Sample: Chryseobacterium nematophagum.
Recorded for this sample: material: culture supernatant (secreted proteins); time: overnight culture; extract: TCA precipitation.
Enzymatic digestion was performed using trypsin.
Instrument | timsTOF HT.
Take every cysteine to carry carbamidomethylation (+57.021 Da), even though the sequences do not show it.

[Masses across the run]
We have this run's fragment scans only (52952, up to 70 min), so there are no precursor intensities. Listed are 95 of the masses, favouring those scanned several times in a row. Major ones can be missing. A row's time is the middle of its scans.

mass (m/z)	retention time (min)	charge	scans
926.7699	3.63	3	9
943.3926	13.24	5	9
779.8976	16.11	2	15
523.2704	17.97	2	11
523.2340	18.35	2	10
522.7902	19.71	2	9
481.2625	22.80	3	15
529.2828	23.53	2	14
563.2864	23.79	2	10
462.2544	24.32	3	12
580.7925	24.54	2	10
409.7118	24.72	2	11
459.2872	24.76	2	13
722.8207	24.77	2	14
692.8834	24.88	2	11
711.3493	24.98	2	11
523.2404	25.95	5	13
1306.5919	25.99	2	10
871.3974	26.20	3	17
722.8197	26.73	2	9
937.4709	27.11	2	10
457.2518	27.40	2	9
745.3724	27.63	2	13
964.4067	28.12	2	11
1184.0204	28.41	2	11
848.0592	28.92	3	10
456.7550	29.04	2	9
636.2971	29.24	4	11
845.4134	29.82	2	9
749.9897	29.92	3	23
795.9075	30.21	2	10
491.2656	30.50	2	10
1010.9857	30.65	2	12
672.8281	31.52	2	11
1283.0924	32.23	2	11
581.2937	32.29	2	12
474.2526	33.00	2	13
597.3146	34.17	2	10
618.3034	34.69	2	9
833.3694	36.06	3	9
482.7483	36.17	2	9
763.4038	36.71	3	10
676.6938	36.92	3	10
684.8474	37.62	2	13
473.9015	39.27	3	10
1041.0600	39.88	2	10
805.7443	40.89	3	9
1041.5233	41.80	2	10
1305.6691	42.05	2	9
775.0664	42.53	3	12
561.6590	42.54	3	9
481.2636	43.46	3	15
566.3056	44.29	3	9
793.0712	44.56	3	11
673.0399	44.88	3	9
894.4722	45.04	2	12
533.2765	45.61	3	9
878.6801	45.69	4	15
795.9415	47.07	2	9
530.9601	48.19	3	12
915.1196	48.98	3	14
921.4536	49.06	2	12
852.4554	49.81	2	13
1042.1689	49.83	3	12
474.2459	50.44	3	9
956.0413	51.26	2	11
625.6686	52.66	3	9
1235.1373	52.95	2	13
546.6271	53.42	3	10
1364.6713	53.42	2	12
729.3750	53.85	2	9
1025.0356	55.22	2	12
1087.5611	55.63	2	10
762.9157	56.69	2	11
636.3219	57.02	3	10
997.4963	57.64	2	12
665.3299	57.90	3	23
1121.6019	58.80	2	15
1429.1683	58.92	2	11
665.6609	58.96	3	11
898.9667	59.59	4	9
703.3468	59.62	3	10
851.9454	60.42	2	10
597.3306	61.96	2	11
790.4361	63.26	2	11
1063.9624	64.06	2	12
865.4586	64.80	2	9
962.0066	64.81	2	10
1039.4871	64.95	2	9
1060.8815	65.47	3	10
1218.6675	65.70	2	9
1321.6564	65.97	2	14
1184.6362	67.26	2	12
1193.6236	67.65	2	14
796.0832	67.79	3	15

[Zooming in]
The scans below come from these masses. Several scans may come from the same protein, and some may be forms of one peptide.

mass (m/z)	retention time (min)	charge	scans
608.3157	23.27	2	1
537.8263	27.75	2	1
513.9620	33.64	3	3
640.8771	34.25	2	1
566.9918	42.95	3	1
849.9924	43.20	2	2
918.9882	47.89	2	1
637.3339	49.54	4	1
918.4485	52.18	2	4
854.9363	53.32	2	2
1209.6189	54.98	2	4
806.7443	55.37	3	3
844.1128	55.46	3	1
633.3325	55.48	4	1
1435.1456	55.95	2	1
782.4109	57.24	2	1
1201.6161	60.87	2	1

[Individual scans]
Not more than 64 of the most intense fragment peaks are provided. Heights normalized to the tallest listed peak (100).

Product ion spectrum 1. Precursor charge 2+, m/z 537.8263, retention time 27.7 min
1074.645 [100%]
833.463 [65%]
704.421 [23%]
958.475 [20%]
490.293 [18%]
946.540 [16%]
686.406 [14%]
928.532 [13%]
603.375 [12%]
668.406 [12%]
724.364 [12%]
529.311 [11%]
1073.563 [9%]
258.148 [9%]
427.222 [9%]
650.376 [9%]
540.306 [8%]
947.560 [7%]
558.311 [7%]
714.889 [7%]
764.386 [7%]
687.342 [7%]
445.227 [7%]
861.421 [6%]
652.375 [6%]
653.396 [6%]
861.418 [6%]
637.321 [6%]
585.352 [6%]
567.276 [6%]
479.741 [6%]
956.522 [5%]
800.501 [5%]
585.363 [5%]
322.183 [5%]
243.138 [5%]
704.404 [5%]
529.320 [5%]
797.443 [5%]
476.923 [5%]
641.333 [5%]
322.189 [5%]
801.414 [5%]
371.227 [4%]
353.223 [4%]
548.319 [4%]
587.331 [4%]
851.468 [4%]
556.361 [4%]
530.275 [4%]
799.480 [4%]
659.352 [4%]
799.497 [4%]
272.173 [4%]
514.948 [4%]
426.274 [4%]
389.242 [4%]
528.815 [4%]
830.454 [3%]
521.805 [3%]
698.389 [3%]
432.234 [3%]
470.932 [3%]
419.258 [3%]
Interpreted peaks: 258.148 is y2-H2O; 353.223 is b3-H2O; 371.227 is b3; 389.242 is y3; 445.227 is internal ETIT; 490.293 is y4; 528.815 is prec-H2O^2; 529.311 is prec-NH3^2; 585.363 is b5; 603.375 is y5; 668.406 is b6-H2O; 686.406 is b6; 704.421 is y6; 799.497 is b7; 833.463 is y7; 928.532 is b8; 946.540 is y8; 1074.645 is prec
Matches:
1. KLETITIEK [0.99]
Source protein: Immunity MXAN-0049 protein domain-containing protein (D1632_00150, A0A3M7LGF3)

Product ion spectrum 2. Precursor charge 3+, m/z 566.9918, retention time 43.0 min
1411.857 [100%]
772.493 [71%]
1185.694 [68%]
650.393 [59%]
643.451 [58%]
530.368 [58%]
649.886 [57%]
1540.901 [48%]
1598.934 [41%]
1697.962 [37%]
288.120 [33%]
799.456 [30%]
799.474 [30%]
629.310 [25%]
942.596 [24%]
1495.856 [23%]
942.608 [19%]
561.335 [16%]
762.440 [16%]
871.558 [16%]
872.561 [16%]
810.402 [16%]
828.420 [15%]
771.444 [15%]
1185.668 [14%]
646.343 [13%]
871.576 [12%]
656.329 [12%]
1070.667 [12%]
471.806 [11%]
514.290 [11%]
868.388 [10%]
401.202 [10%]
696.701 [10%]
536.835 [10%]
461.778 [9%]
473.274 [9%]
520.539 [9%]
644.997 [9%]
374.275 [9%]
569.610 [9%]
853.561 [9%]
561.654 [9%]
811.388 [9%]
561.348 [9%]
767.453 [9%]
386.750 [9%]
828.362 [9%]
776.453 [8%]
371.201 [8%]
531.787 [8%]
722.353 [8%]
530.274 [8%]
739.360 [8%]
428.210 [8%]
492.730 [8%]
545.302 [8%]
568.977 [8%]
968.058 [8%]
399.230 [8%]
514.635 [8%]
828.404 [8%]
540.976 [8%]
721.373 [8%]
Interpreted peaks: 288.120 is b3; 374.275 is y3; 386.750 is y7^2; 401.202 is b4; 471.806 is y9^2; 514.290 is b5; 530.368 is y5; 629.310 is b6; 643.451 is y6; 649.886 is y12^2; 650.393 is y12^2 isotope; 739.360 is b7-H2O; 762.440 is y14-NH3^2; 772.493 is y7; 799.456 is y15^2; 810.402 is b8-H2O; 811.388 is b8-NH3; 828.404 is b8; 853.561 is y8-H2O; 871.558 is y8; 872.561 is y8 isotope; 942.596 is y9; 1070.667 is y10; 1185.694 is y11; 1411.857 is y13; 1540.901 is y14
Matches:
1. TGEILDQAVELGVVKK [0.99]
Source protein: Protein RecA (recA, A0A3M7L7A2)

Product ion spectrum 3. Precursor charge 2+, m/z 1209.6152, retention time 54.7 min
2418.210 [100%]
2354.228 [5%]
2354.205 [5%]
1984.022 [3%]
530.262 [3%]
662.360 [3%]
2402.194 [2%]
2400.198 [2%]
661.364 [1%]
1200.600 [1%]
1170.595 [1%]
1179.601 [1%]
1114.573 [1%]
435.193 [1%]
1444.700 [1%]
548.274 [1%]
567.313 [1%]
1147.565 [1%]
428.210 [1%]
Interpreted peaks: 435.193 is b4; 530.262 is b5-H2O; 548.274 is b5; 567.313 is y4; 661.364 is b6; 1200.600 is prec-H2O^2; 1984.022 is y16; 2418.210 is prec
Matches:
1. TSM(+15.99)VLLSLNTLQEFEEYKEK [0.60]
Source protein: Immunity MXAN-0049 protein domain-containing protein (D1632_00150, A0A3M7LGF3), if the peptide is right

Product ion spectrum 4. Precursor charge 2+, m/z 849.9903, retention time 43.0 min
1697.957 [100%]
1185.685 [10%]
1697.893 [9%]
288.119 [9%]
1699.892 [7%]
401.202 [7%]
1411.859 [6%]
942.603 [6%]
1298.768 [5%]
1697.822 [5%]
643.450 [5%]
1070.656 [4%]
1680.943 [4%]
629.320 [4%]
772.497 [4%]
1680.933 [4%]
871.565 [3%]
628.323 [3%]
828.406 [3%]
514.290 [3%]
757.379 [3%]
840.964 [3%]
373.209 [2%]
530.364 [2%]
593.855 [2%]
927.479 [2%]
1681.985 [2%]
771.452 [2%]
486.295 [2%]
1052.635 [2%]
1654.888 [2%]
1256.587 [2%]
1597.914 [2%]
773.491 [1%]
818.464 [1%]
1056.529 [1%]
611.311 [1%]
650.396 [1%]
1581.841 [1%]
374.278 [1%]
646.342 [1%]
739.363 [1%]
Same neutral mass as scan 2, in a different charge state and at about the same time. The peaks in common include scan 2's y5, y6, y7, y8, y9, y10, y11 and y13.
Interpreted peaks: 288.119 is b3; 373.209 is a4; 374.278 is y3; 401.202 is b4; 486.295 is a5; 514.290 is b5; 530.364 is y5; 611.311 is b6-H2O; 629.320 is b6; 643.450 is y6; 739.363 is b7-H2O; 757.379 is b7; 772.497 is y7; 828.406 is b8; 840.964 is prec-H2O^2; 871.565 is y8; 927.479 is b9; 942.603 is y9; 1052.635 is y10-H2O; 1056.529 is b10; 1070.656 is y10; 1185.685 is y11; 1298.768 is y12; 1411.859 is y13; 1597.914 is y15
Matches:
1. TGEILDQAVELGVVKK [0.99]
Source protein: Protein RecA (recA, A0A3M7L7A2)

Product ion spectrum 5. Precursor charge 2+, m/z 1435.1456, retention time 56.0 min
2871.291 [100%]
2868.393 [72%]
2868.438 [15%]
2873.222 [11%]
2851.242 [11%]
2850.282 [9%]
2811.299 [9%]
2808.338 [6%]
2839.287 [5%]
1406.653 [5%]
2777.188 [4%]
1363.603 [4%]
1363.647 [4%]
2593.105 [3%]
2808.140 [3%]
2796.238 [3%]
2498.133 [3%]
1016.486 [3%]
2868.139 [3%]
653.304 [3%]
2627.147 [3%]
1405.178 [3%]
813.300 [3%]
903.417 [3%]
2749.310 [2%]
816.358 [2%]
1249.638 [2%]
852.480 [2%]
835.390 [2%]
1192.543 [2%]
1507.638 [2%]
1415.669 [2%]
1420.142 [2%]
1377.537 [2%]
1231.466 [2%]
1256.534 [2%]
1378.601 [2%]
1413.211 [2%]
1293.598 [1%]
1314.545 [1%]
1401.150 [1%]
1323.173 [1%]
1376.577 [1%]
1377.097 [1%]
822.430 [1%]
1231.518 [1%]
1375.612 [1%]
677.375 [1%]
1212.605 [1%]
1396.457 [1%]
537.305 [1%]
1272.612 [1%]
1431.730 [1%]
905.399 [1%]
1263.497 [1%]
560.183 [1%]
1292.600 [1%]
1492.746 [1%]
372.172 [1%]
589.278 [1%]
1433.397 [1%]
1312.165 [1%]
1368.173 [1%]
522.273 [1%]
Interpreted peaks: 372.172 is b3; 653.304 is y4; 816.358 is y5; 903.417 is y6; 1016.486 is y7; 1192.543 is y19^2; 1231.518 is b11; 1363.647 is y10; 1378.601 is b12; 2498.133 is y20; 2627.147 is y21
Matches:
1. EIENQGCTGLEFQPSYLSYYEWR [0.90]
Source protein: Immunity MXAN-0049 protein domain-containing protein (D1632_00150, A0A3M7LGF3)

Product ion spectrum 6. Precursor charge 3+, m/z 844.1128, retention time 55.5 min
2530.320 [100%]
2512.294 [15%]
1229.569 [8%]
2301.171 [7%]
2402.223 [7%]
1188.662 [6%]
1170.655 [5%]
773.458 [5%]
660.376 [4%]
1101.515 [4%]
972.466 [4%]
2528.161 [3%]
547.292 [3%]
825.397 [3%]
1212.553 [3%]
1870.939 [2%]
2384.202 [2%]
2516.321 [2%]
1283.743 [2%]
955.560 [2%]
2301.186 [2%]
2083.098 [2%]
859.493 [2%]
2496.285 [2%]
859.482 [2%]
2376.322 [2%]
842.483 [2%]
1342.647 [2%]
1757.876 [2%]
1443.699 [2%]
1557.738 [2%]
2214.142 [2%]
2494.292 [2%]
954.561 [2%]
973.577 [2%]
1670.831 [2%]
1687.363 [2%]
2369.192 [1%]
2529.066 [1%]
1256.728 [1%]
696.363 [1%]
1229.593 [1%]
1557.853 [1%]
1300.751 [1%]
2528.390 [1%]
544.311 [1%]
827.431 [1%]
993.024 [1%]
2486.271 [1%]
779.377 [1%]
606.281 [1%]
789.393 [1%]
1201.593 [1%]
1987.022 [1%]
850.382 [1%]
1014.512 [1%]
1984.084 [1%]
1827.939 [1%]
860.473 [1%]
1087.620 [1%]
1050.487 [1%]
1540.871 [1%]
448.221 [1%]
Interpreted peaks: 448.221 is b4; 544.311 is b10^2; 547.292 is b5; 606.281 is y9-H2O^2; 660.376 is b6; 696.363 is y5; 773.458 is b7; 779.377 is y12^2; 825.397 is y6; 842.483 is b8-H2O; 955.560 is b9-H2O; 972.466 is y7; 973.577 is b9; 1087.620 is b10; 1101.515 is y8; 1170.655 is b11-H2O; 1188.662 is b11; 1212.553 is y9-NH3; 1229.569 is y9; 1283.743 is b12-H2O; 1342.647 is y10; 1443.699 is y11; 1557.738 is y12; 1670.831 is y13; 1757.876 is y14; 1870.939 is y15; 2083.098 is y17; 2214.142 is y18; 2301.171 is y19; 2384.202 is b20; 2402.223 is y20; 2530.320 is prec
Matches:
1. KTSMVLLSLNTLQEFEEYKEK [0.99]
Source protein: Immunity MXAN-0049 protein domain-containing protein (D1632_00150, A0A3M7LGF3)

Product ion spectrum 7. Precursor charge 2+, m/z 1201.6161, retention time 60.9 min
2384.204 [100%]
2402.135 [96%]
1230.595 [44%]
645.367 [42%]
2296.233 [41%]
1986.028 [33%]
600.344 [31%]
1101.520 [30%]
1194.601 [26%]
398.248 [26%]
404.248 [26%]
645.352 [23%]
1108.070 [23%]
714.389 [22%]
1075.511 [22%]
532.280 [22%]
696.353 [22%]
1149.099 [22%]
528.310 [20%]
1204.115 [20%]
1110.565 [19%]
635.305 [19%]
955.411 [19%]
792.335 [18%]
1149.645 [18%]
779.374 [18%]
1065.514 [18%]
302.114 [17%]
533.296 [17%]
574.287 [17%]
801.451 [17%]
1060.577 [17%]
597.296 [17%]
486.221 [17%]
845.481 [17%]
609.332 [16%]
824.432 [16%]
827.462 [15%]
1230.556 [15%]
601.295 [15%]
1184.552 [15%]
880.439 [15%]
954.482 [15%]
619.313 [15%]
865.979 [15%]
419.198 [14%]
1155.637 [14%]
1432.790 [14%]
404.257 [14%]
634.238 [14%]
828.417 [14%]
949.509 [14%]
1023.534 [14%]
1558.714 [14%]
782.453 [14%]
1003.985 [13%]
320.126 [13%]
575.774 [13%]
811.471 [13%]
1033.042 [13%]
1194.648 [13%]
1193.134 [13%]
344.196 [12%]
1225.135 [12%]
Against scan 6, this peptide measures about 128.10 Da lighter. Shared peaks include scan 6's y5, y8 and y12^2. Shifted by that mass: that scan's b4 to 320.126 (b3 here), b5 to 419.198 (b4 here), b6 to 532.280 (b5 here), b7 to 645.367 (b6 here), b9 to 845.481 (b8 here).
Interpreted peaks: 302.114 is b3-H2O; 320.126 is b3; 404.248 is y3; 419.198 is b4; 532.280 is b5; 645.367 is b6; 696.353 is y5; 714.389 is b7-H2O; 779.374 is y12^2; 827.462 is b8-H2O; 845.481 is b8; 1033.042 is y17-H2O^2; 1060.577 is b10; 1101.520 is y8; 1155.637 is b11-H2O
Matches:
1. TSMVLLSLNTLQEFEEYKEK [0.90]
Source protein: Immunity MXAN-0049 protein domain-containing protein (D1632_00150, A0A3M7LGF3)

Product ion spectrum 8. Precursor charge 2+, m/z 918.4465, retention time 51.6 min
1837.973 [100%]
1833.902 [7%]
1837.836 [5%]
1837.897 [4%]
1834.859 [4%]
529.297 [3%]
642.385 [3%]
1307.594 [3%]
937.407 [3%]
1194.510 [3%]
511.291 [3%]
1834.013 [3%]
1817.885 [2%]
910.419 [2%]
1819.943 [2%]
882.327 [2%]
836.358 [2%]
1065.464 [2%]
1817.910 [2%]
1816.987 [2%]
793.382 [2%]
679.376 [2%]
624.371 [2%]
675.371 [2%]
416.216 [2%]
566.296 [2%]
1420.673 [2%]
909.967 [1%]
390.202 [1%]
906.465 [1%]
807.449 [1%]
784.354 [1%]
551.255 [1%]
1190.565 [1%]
Interpreted peaks: 416.216 is b5; 511.291 is b6-H2O; 529.297 is b6; 624.371 is b7-H2O; 642.385 is b7; 836.358 is y6; 937.407 is y7; 1065.464 is y8; 1194.510 is y9; 1307.594 is y10; 1420.673 is y11
Matches:
1. GASVTLIEQTSDDWWK [0.90]
Source protein: SH3 domain-containing protein (D1631_07305, A0A3M7TE11)

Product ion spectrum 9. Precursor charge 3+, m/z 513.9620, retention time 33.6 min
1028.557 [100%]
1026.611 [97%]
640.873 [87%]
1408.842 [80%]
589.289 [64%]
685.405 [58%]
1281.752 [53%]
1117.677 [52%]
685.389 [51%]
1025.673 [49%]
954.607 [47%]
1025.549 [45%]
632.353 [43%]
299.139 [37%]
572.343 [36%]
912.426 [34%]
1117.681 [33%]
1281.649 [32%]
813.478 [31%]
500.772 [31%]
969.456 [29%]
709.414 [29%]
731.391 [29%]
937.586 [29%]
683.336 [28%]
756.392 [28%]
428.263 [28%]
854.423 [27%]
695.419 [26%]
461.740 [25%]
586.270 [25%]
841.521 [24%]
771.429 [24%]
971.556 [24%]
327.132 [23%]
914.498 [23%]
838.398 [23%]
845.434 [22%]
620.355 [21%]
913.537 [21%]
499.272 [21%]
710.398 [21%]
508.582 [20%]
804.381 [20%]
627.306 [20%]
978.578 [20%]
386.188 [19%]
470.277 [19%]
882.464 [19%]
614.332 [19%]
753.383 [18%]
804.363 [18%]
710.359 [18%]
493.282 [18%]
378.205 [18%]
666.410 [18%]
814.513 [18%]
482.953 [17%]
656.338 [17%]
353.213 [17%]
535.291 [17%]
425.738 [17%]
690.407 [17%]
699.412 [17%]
Interpreted peaks: 572.343 is y5; 586.270 is b4; 632.353 is y10-NH3^2; 640.873 is y10^2; 841.521 is y7; 937.586 is y8-NH3; 954.607 is y8; 1117.677 is y9; 1408.842 is y11
Matches:
1. MKYYLIRPSLQK [0.99]
Source protein: Immunity MXAN-0049 protein domain-containing protein (D1632_00150, A0A3M7LGF3)

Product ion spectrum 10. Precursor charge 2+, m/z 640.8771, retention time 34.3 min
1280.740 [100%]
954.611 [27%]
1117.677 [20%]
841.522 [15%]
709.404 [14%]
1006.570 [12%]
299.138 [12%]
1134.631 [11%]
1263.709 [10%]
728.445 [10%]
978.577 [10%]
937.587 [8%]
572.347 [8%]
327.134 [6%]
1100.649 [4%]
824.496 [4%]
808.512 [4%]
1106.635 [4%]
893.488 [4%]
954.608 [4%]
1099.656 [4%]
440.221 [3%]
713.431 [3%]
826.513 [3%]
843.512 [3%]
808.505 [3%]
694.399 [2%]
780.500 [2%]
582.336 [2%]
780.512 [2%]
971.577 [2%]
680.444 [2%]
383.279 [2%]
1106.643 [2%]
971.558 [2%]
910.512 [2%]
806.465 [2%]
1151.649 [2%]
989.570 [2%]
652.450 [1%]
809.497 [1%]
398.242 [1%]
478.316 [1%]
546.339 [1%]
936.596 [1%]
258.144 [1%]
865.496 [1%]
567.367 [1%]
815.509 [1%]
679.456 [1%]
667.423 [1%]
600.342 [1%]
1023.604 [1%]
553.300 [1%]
Relative to scan 9, the neutral mass is about 259.12 Da lighter. Recurring here: scan 9's y5, y7, y8 and y9.
Interpreted peaks: 258.144 is y2-NH3; 299.138 is a2; 327.134 is b2; 383.279 is internal LIR; 440.221 is b3; 546.339 is internal YLIR; 553.300 is b4; 572.347 is y5; 709.404 is b5; 728.445 is y6; 806.465 is b6; 824.496 is y7-NH3; 841.522 is y7; 865.496 is a7; 893.488 is b7; 936.596 is y8-H2O; 937.587 is y8-NH3; 954.608 is y8; 978.577 is a8; 1006.570 is b8; 1099.656 is y9-H2O; 1100.649 is y9-NH3; 1106.635 is a9; 1117.677 is y9; 1134.631 is b9; 1280.740 is prec
Matches:
1. YYLIRPSLQK [0.99]
Source protein: Immunity MXAN-0049 protein domain-containing protein (D1632_00150, A0A3M7LGF3)

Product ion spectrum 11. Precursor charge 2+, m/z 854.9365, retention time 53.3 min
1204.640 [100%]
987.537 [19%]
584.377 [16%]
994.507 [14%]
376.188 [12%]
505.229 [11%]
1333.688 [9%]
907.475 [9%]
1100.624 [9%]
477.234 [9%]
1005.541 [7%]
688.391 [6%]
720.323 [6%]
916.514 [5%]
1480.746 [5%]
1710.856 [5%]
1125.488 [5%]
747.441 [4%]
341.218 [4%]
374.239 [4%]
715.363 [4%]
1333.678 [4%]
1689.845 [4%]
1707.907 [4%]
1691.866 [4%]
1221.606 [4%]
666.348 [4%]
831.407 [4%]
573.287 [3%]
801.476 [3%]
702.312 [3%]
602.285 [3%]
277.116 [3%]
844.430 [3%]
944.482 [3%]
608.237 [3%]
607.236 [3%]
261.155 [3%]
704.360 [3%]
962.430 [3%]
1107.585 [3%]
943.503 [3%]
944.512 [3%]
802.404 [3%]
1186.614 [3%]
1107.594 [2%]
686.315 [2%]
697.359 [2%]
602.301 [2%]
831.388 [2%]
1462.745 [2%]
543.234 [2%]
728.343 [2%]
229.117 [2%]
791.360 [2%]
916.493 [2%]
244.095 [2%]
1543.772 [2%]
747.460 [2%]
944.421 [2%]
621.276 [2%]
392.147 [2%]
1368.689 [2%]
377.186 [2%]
Interpreted peaks: 229.117 is b2; 261.155 is y2; 277.116 is internal FE; 341.218 is internal IIN; 374.239 is y3; 376.188 is b3; 392.147 is internal DFE; 477.234 is a4; 505.229 is b4; 584.377 is y5; 602.285 is b5; 697.359 is b6-H2O; 715.363 is b6; 747.441 is y6; 802.404 is b7; 907.475 is y7; 944.421 is b8-H2O; 962.430 is b8; 994.507 is y8; 1107.585 is y9; 1125.488 is b9; 1186.614 is y10-H2O; 1204.640 is y10; 1333.678 is y11; 1462.745 is y12-H2O; 1480.746 is y12
Matches:
1. LDFEPLSCYPIINK [0.99]
Source protein: Immunity MXAN-0049 protein domain-containing protein (D1632_00150, A0A3M7LGF3)
Probable second peptide in the scan: FTDDQIADIGEEIIK (2+), giving 607.236 is b5; 688.391 is y6; 720.323 is b6; 791.360 is b7; 801.476 is y7; 916.493 is y8; 987.537 is y9; 1100.624 is y10

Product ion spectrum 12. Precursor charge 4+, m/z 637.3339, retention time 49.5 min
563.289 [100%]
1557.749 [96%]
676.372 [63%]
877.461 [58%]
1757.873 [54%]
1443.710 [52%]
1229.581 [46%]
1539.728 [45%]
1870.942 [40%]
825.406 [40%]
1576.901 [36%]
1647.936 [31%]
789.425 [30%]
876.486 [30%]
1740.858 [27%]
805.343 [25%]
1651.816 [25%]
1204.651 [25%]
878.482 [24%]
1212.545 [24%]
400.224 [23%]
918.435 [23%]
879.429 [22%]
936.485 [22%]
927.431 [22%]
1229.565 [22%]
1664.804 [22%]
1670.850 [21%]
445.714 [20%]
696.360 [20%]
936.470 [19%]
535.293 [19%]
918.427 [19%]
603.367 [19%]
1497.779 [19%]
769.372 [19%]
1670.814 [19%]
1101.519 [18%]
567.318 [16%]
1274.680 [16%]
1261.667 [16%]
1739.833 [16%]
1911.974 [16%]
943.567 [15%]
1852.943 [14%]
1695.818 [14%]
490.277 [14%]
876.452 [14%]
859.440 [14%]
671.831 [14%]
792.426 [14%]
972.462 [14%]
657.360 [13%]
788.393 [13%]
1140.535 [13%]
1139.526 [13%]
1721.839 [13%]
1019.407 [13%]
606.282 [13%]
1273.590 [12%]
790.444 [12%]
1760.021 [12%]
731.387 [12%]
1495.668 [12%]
Against scan 6, this peptide measures about 15.99 Da heavier. The peaks in common include scan 6's y7, y8, y9, y11, y12, y13, y14 and y15. Shifted by that mass: scan 6's b5 to 563.289, b6 to 676.372, b11 to 1204.651.
Interpreted peaks: 535.293 is a5; 563.289 is b5; 567.318 is y4; 606.282 is y9-H2O^2; 671.831 is y10^2; 676.372 is b6; 696.360 is y5; 825.406 is y6; 876.486 is b8; 879.429 is y14^2; 972.462 is y7; 1101.519 is y8; 1204.651 is b11; 1212.545 is y9-NH3; 1229.565 is y9; 1443.710 is y11; 1539.728 is y12-H2O; 1557.749 is y12; 1670.814 is y13; 1739.833 is y14-H2O; 1740.858 is y14-NH3; 1757.873 is y14; 1852.943 is y15-H2O; 1870.942 is y15
Matches:
1. KTSM(+15.99)VLLSLNTLQEFEEYKEK [0.99]
Source protein: Immunity MXAN-0049 protein domain-containing protein (D1632_00150, A0A3M7LGF3)

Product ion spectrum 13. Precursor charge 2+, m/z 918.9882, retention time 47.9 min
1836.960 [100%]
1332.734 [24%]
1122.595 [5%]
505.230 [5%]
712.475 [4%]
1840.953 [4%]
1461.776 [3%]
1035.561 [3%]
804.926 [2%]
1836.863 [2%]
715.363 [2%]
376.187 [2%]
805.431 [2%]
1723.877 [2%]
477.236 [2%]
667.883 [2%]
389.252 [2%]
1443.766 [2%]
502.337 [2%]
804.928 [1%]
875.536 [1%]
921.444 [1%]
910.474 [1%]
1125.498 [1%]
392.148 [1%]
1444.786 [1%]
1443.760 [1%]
Compared with scan 11, the neutral mass is about 128.10 Da heavier. Recurring here: scan 11's b3, b4, b6 and b9. Shifted by that mass: scan 11's y2 to 389.252 (y3 here), y3 to 502.337 (y4 here), y5 to 712.475 (y6 here), y6 to 875.536 (y7 here), y7 to 1035.561 (y8 here).
Interpreted peaks: 376.187 is b3; 389.252 is y3; 392.148 is internal DFE; 477.236 is a4; 502.337 is y4; 505.230 is b4; 712.475 is y6; 715.363 is b6; 804.926 is y13^2; 805.431 is y13^2 isotope; 875.536 is y7; 910.474 is prec-NH3^2; 1035.561 is y8; 1122.595 is y9; 1125.498 is b9; 1332.734 is y11; 1443.766 is y12-H2O; 1461.776 is y12; 1723.877 is y14; 1836.960 is prec
Matches:
1. LDFEPLSCYPIINKK [0.99]
Source protein: Immunity MXAN-0049 protein domain-containing protein (D1632_00150, A0A3M7LGF3)

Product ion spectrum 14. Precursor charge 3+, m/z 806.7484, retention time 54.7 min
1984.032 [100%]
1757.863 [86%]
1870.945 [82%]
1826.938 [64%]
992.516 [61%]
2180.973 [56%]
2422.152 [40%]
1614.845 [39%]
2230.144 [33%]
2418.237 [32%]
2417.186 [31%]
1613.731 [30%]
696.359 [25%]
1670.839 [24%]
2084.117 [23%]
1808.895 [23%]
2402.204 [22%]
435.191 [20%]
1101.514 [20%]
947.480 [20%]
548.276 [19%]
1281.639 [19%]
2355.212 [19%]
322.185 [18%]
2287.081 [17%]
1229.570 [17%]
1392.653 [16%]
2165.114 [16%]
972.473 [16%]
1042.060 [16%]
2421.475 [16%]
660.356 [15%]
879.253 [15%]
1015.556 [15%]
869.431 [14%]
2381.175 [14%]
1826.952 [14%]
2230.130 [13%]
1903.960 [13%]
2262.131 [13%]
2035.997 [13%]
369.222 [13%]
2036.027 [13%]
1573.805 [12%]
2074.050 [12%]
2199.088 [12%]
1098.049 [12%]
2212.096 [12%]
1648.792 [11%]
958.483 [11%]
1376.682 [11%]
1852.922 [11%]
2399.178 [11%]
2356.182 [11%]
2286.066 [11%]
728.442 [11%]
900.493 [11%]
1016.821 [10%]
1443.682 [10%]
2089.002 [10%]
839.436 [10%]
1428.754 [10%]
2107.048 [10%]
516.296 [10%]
Compared with scan 7, this peptide measures about 16.01 Da heavier. Shared peaks include scan 7's y5 and y8. Moved by the same mass: scan 7's b5 to 548.276.
Interpreted peaks: 435.191 is b4; 548.276 is b5; 696.359 is y5; 958.483 is b9-NH3; 972.473 is y7; 992.516 is y16^2; 1042.060 is y17^2; 1101.514 is y8; 1229.570 is y9; 1428.754 is b13-H2O; 1443.682 is y11; 1670.839 is y13; 1757.863 is y14; 1852.922 is y15-H2O; 1870.945 is y15; 1984.032 is y16; 2212.096 is y18-H2O; 2230.130 is y18
Matches:
1. TSM(+15.99)VLLSLNTLQEFEEYKEK [0.99]
Source protein: Immunity MXAN-0049 protein domain-containing protein (D1632_00150, A0A3M7LGF3)

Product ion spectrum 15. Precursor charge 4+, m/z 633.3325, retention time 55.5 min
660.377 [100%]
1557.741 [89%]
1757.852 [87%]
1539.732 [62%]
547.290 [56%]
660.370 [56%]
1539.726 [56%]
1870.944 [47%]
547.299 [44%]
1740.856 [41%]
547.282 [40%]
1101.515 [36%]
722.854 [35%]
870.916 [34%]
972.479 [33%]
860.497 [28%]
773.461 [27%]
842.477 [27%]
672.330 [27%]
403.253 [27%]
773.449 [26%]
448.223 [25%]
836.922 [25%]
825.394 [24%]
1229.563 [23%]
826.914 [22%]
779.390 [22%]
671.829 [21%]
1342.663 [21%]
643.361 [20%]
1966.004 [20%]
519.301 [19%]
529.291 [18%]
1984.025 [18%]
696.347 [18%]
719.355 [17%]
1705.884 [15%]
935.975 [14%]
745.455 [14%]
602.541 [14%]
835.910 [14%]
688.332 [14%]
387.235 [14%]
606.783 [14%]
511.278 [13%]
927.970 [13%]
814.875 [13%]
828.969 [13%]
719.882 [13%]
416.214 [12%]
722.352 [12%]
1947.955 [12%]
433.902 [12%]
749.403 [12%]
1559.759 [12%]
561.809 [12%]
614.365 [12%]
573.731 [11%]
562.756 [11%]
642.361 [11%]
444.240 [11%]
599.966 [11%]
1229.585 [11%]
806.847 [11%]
The same neutral mass as scan 6, at another charge and at about the same time. Shared peaks include scan 6's y7, y8, y9, y10, y12, y12^2, y14 and y15.
Interpreted peaks: 387.235 is b7^2; 416.214 is internal SLNT; 448.223 is b4; 547.290 is b5; 606.783 is y9-NH3^2; 642.361 is b6-H2O; 643.361 is b6-NH3; 660.377 is b6; 671.829 is y10^2; 672.330 is y10^2 isotope; 696.347 is y5; 722.352 is y11^2; 773.461 is b7; 779.390 is y12^2; 825.394 is y6; 826.914 is y13-H2O^2; 835.910 is y13^2; 842.477 is b8-H2O; 860.497 is b8; 870.916 is y14-NH3^2; 935.975 is y15^2; 972.479 is y7; 1101.515 is y8; 1229.563 is y9; 1342.663 is y10; 1539.732 is y12-H2O; 1557.741 is y12; 1740.856 is y14-NH3; 1757.852 is y14; 1870.944 is y15; 1966.004 is y16-H2O; 1984.025 is y16
Matches:
1. KTSMVLLSLNTLQEFEEYKEK [0.99]
Source protein: Immunity MXAN-0049 protein domain-containing protein (D1632_00150, A0A3M7LGF3)

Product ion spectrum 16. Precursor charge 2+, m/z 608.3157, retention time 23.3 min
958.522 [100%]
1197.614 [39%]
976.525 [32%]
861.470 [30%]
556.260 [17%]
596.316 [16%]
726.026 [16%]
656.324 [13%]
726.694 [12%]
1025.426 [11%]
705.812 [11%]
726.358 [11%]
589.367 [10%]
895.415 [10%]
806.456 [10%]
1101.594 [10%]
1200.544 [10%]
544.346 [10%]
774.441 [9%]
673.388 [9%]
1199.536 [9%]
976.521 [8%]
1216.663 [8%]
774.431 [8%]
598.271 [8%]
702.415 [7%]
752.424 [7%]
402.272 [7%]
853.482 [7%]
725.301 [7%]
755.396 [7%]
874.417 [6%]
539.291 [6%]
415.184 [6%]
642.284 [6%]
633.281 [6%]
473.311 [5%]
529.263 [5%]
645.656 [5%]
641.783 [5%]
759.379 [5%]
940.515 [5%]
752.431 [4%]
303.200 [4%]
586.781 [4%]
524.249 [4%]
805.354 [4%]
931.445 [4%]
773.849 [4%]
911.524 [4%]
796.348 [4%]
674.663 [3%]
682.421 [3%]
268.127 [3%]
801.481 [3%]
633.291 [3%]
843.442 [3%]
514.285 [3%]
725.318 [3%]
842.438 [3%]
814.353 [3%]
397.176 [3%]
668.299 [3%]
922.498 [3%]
Interpreted peaks: 303.200 is y3; 402.272 is y4; 415.184 is internal EPST; 473.311 is y5; 544.346 is y6; 673.388 is y7; 725.318 is b7-H2O; 774.431 is y8; 796.348 is b8-H2O; 814.353 is b8; 861.470 is y9; 895.415 is b9-H2O; 940.515 is y10-H2O; 958.522 is y10
Matches:
1. QEPSTEAAVVGK [0.99]
Source protein: SH3 domain-containing protein (D1631_07305, A0A3M7TE11)
Probable second peptide in the scan: VGGDRDAHGCIGSAGYTYSQVKK (4+), giving 589.367 is y5; 752.431 is y6; 853.482 is y7; 1025.426 is b10

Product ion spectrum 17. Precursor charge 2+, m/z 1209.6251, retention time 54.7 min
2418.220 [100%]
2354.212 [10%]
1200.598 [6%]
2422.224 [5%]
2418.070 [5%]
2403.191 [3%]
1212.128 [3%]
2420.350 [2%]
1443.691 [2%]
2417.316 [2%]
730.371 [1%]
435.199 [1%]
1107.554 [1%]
Interpreted peaks: 435.199 is b4; 730.371 is b7-H2O; 1200.598 is prec-H2O^2; 1443.691 is y11; 2418.220 is prec
Matches:
1. TSM(+15.99)VLLSLNTLQEFEEYKEK [0.60]
Source protein: Immunity MXAN-0049 protein domain-containing protein (D1632_00150, A0A3M7LGF3), if the peptide is right

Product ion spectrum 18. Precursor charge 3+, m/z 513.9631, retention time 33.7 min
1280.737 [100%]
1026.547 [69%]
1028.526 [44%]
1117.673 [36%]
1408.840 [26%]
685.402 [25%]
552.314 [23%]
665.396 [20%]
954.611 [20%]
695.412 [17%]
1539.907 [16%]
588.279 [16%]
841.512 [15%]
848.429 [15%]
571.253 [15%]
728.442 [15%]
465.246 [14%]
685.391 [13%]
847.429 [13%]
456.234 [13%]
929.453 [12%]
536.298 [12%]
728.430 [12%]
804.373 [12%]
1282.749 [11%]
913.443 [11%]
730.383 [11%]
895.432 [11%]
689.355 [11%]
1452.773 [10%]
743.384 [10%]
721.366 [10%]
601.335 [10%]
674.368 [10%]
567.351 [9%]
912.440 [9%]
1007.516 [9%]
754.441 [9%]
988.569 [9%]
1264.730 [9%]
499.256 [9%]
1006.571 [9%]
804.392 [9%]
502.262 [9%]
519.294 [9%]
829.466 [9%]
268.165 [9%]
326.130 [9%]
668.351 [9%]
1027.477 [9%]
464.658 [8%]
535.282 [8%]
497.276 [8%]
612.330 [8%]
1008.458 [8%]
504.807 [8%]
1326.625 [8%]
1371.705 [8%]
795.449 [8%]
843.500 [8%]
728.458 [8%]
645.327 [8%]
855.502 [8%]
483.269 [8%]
The same precursor as scan 9 and at about the same time. The peaks in common include that scan's y8, y9 and y11.
Interpreted peaks: 728.442 is y6; 954.611 is y8; 1117.673 is y9; 1280.737 is y10; 1408.840 is y11
Matches:
1. MKYYLIRPSLQK [0.99]
Source protein: Immunity MXAN-0049 protein domain-containing protein (D1632_00150, A0A3M7LGF3)

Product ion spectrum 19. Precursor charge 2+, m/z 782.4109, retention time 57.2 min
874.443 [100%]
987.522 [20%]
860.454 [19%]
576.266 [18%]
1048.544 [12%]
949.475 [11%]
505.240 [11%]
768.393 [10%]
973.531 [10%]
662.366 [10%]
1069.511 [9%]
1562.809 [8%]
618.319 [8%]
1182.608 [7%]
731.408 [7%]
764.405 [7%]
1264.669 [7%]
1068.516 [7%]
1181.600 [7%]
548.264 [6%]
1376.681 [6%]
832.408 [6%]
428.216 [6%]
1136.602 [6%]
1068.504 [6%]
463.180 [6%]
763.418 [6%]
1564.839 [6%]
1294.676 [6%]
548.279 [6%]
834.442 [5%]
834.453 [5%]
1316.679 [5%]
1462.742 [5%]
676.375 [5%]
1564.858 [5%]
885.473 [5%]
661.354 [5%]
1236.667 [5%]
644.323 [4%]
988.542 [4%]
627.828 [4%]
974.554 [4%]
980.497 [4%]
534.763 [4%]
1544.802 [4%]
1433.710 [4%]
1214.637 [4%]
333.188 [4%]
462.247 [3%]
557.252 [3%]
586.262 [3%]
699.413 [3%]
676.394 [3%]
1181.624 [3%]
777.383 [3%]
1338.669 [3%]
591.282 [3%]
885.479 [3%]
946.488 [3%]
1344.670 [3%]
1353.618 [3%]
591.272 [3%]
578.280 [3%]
Interpreted peaks: 333.188 is y2; 428.216 is b4; 505.240 is y4; 591.272 is b5; 618.319 is y5; 731.408 is y6; 860.454 is y7; 946.488 is b8; 973.531 is y8; 1136.602 is y9; 1264.669 is y10; 1433.710 is y12-NH3
Matches:
1. IDAQYLELIGDWK [0.99]
Source protein: DUF2147 domain-containing protein (D1631_09030, A0A3M7TEW9)
Probable second peptide in the scan: GITNFHVPSDIIVDASM(+15.99)AALVR (3+), giving 676.375 is y6; 763.418 is y7; 834.453 is y8; 949.475 is y9; 1048.544 is y10; 1068.504 is b10; 1181.600 is b11; 1294.676 is b12

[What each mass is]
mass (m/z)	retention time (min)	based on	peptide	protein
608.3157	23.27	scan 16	QEPSTEAAVVGK	SH3 domain-containing protein (A0A3M7TE11)
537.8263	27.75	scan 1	KLETITIEK	Immunity MXAN-0049 protein domain-containing protein (A0A3M7LGF3)
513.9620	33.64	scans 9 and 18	MKYYLIRPSLQK	Immunity MXAN-0049 protein domain-containing protein (A0A3M7LGF3)
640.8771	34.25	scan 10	YYLIRPSLQK	Immunity MXAN-0049 protein domain-containing protein (A0A3M7LGF3)
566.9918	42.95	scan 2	TGEILDQAVELGVVKK	recA
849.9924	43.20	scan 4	TGEILDQAVELGVVKK	recA
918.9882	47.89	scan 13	LDFEPLSCYPIINKK	Immunity MXAN-0049 protein domain-containing protein (A0A3M7LGF3)
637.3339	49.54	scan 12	KTSM(+15.99)VLLSLNTLQEFEEYKEK	Immunity MXAN-0049 protein domain-containing protein (A0A3M7LGF3)
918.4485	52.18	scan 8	GASVTLIEQTSDDWWK	SH3 domain-containing protein (A0A3M7TE11)
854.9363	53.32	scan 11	LDFEPLSCYPIINK	Immunity MXAN-0049 protein domain-containing protein (A0A3M7LGF3)
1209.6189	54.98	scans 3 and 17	TSM(+15.99)VLLSLNTLQEFEEYKEK (uncertain)	Immunity MXAN-0049 protein domain-containing protein (A0A3M7LGF3), if the peptide is right
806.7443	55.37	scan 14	TSM(+15.99)VLLSLNTLQEFEEYKEK	Immunity MXAN-0049 protein domain-containing protein (A0A3M7LGF3)
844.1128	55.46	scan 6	KTSMVLLSLNTLQEFEEYKEK	Immunity MXAN-0049 protein domain-containing protein (A0A3M7LGF3)
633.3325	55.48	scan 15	KTSMVLLSLNTLQEFEEYKEK	Immunity MXAN-0049 protein domain-containing protein (A0A3M7LGF3)
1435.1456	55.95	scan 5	EIENQGCTGLEFQPSYLSYYEWR	Immunity MXAN-0049 protein domain-containing protein (A0A3M7LGF3)
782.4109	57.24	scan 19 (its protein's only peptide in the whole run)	IDAQYLELIGDWK	DUF2147 domain-containing protein (A0A3M7TEW9) (rests on one peptide)
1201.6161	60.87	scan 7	TSMVLLSLNTLQEFEEYKEK	Immunity MXAN-0049 protein domain-containing protein (A0A3M7LGF3)

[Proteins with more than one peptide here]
- Scans 1, 5, 6, 7, 9, 10, 11, 12, 13, 14, 15 and 18: 8 peptides of Immunity MXAN-0049 protein domain-containing protein (D1632_00150, A0A3M7LGF3). These scans cover residues 1-12, 44-58, 143-163, 167-175 and 207-229 of its 239 residues. Scans 3 and 17 may belong here too.
- Scans 8 and 16: 2 peptides of SH3 domain-containing protein (D1631_07305, A0A3M7TE11). These scans cover residues 91-102 and 106-121 of its 139 residues.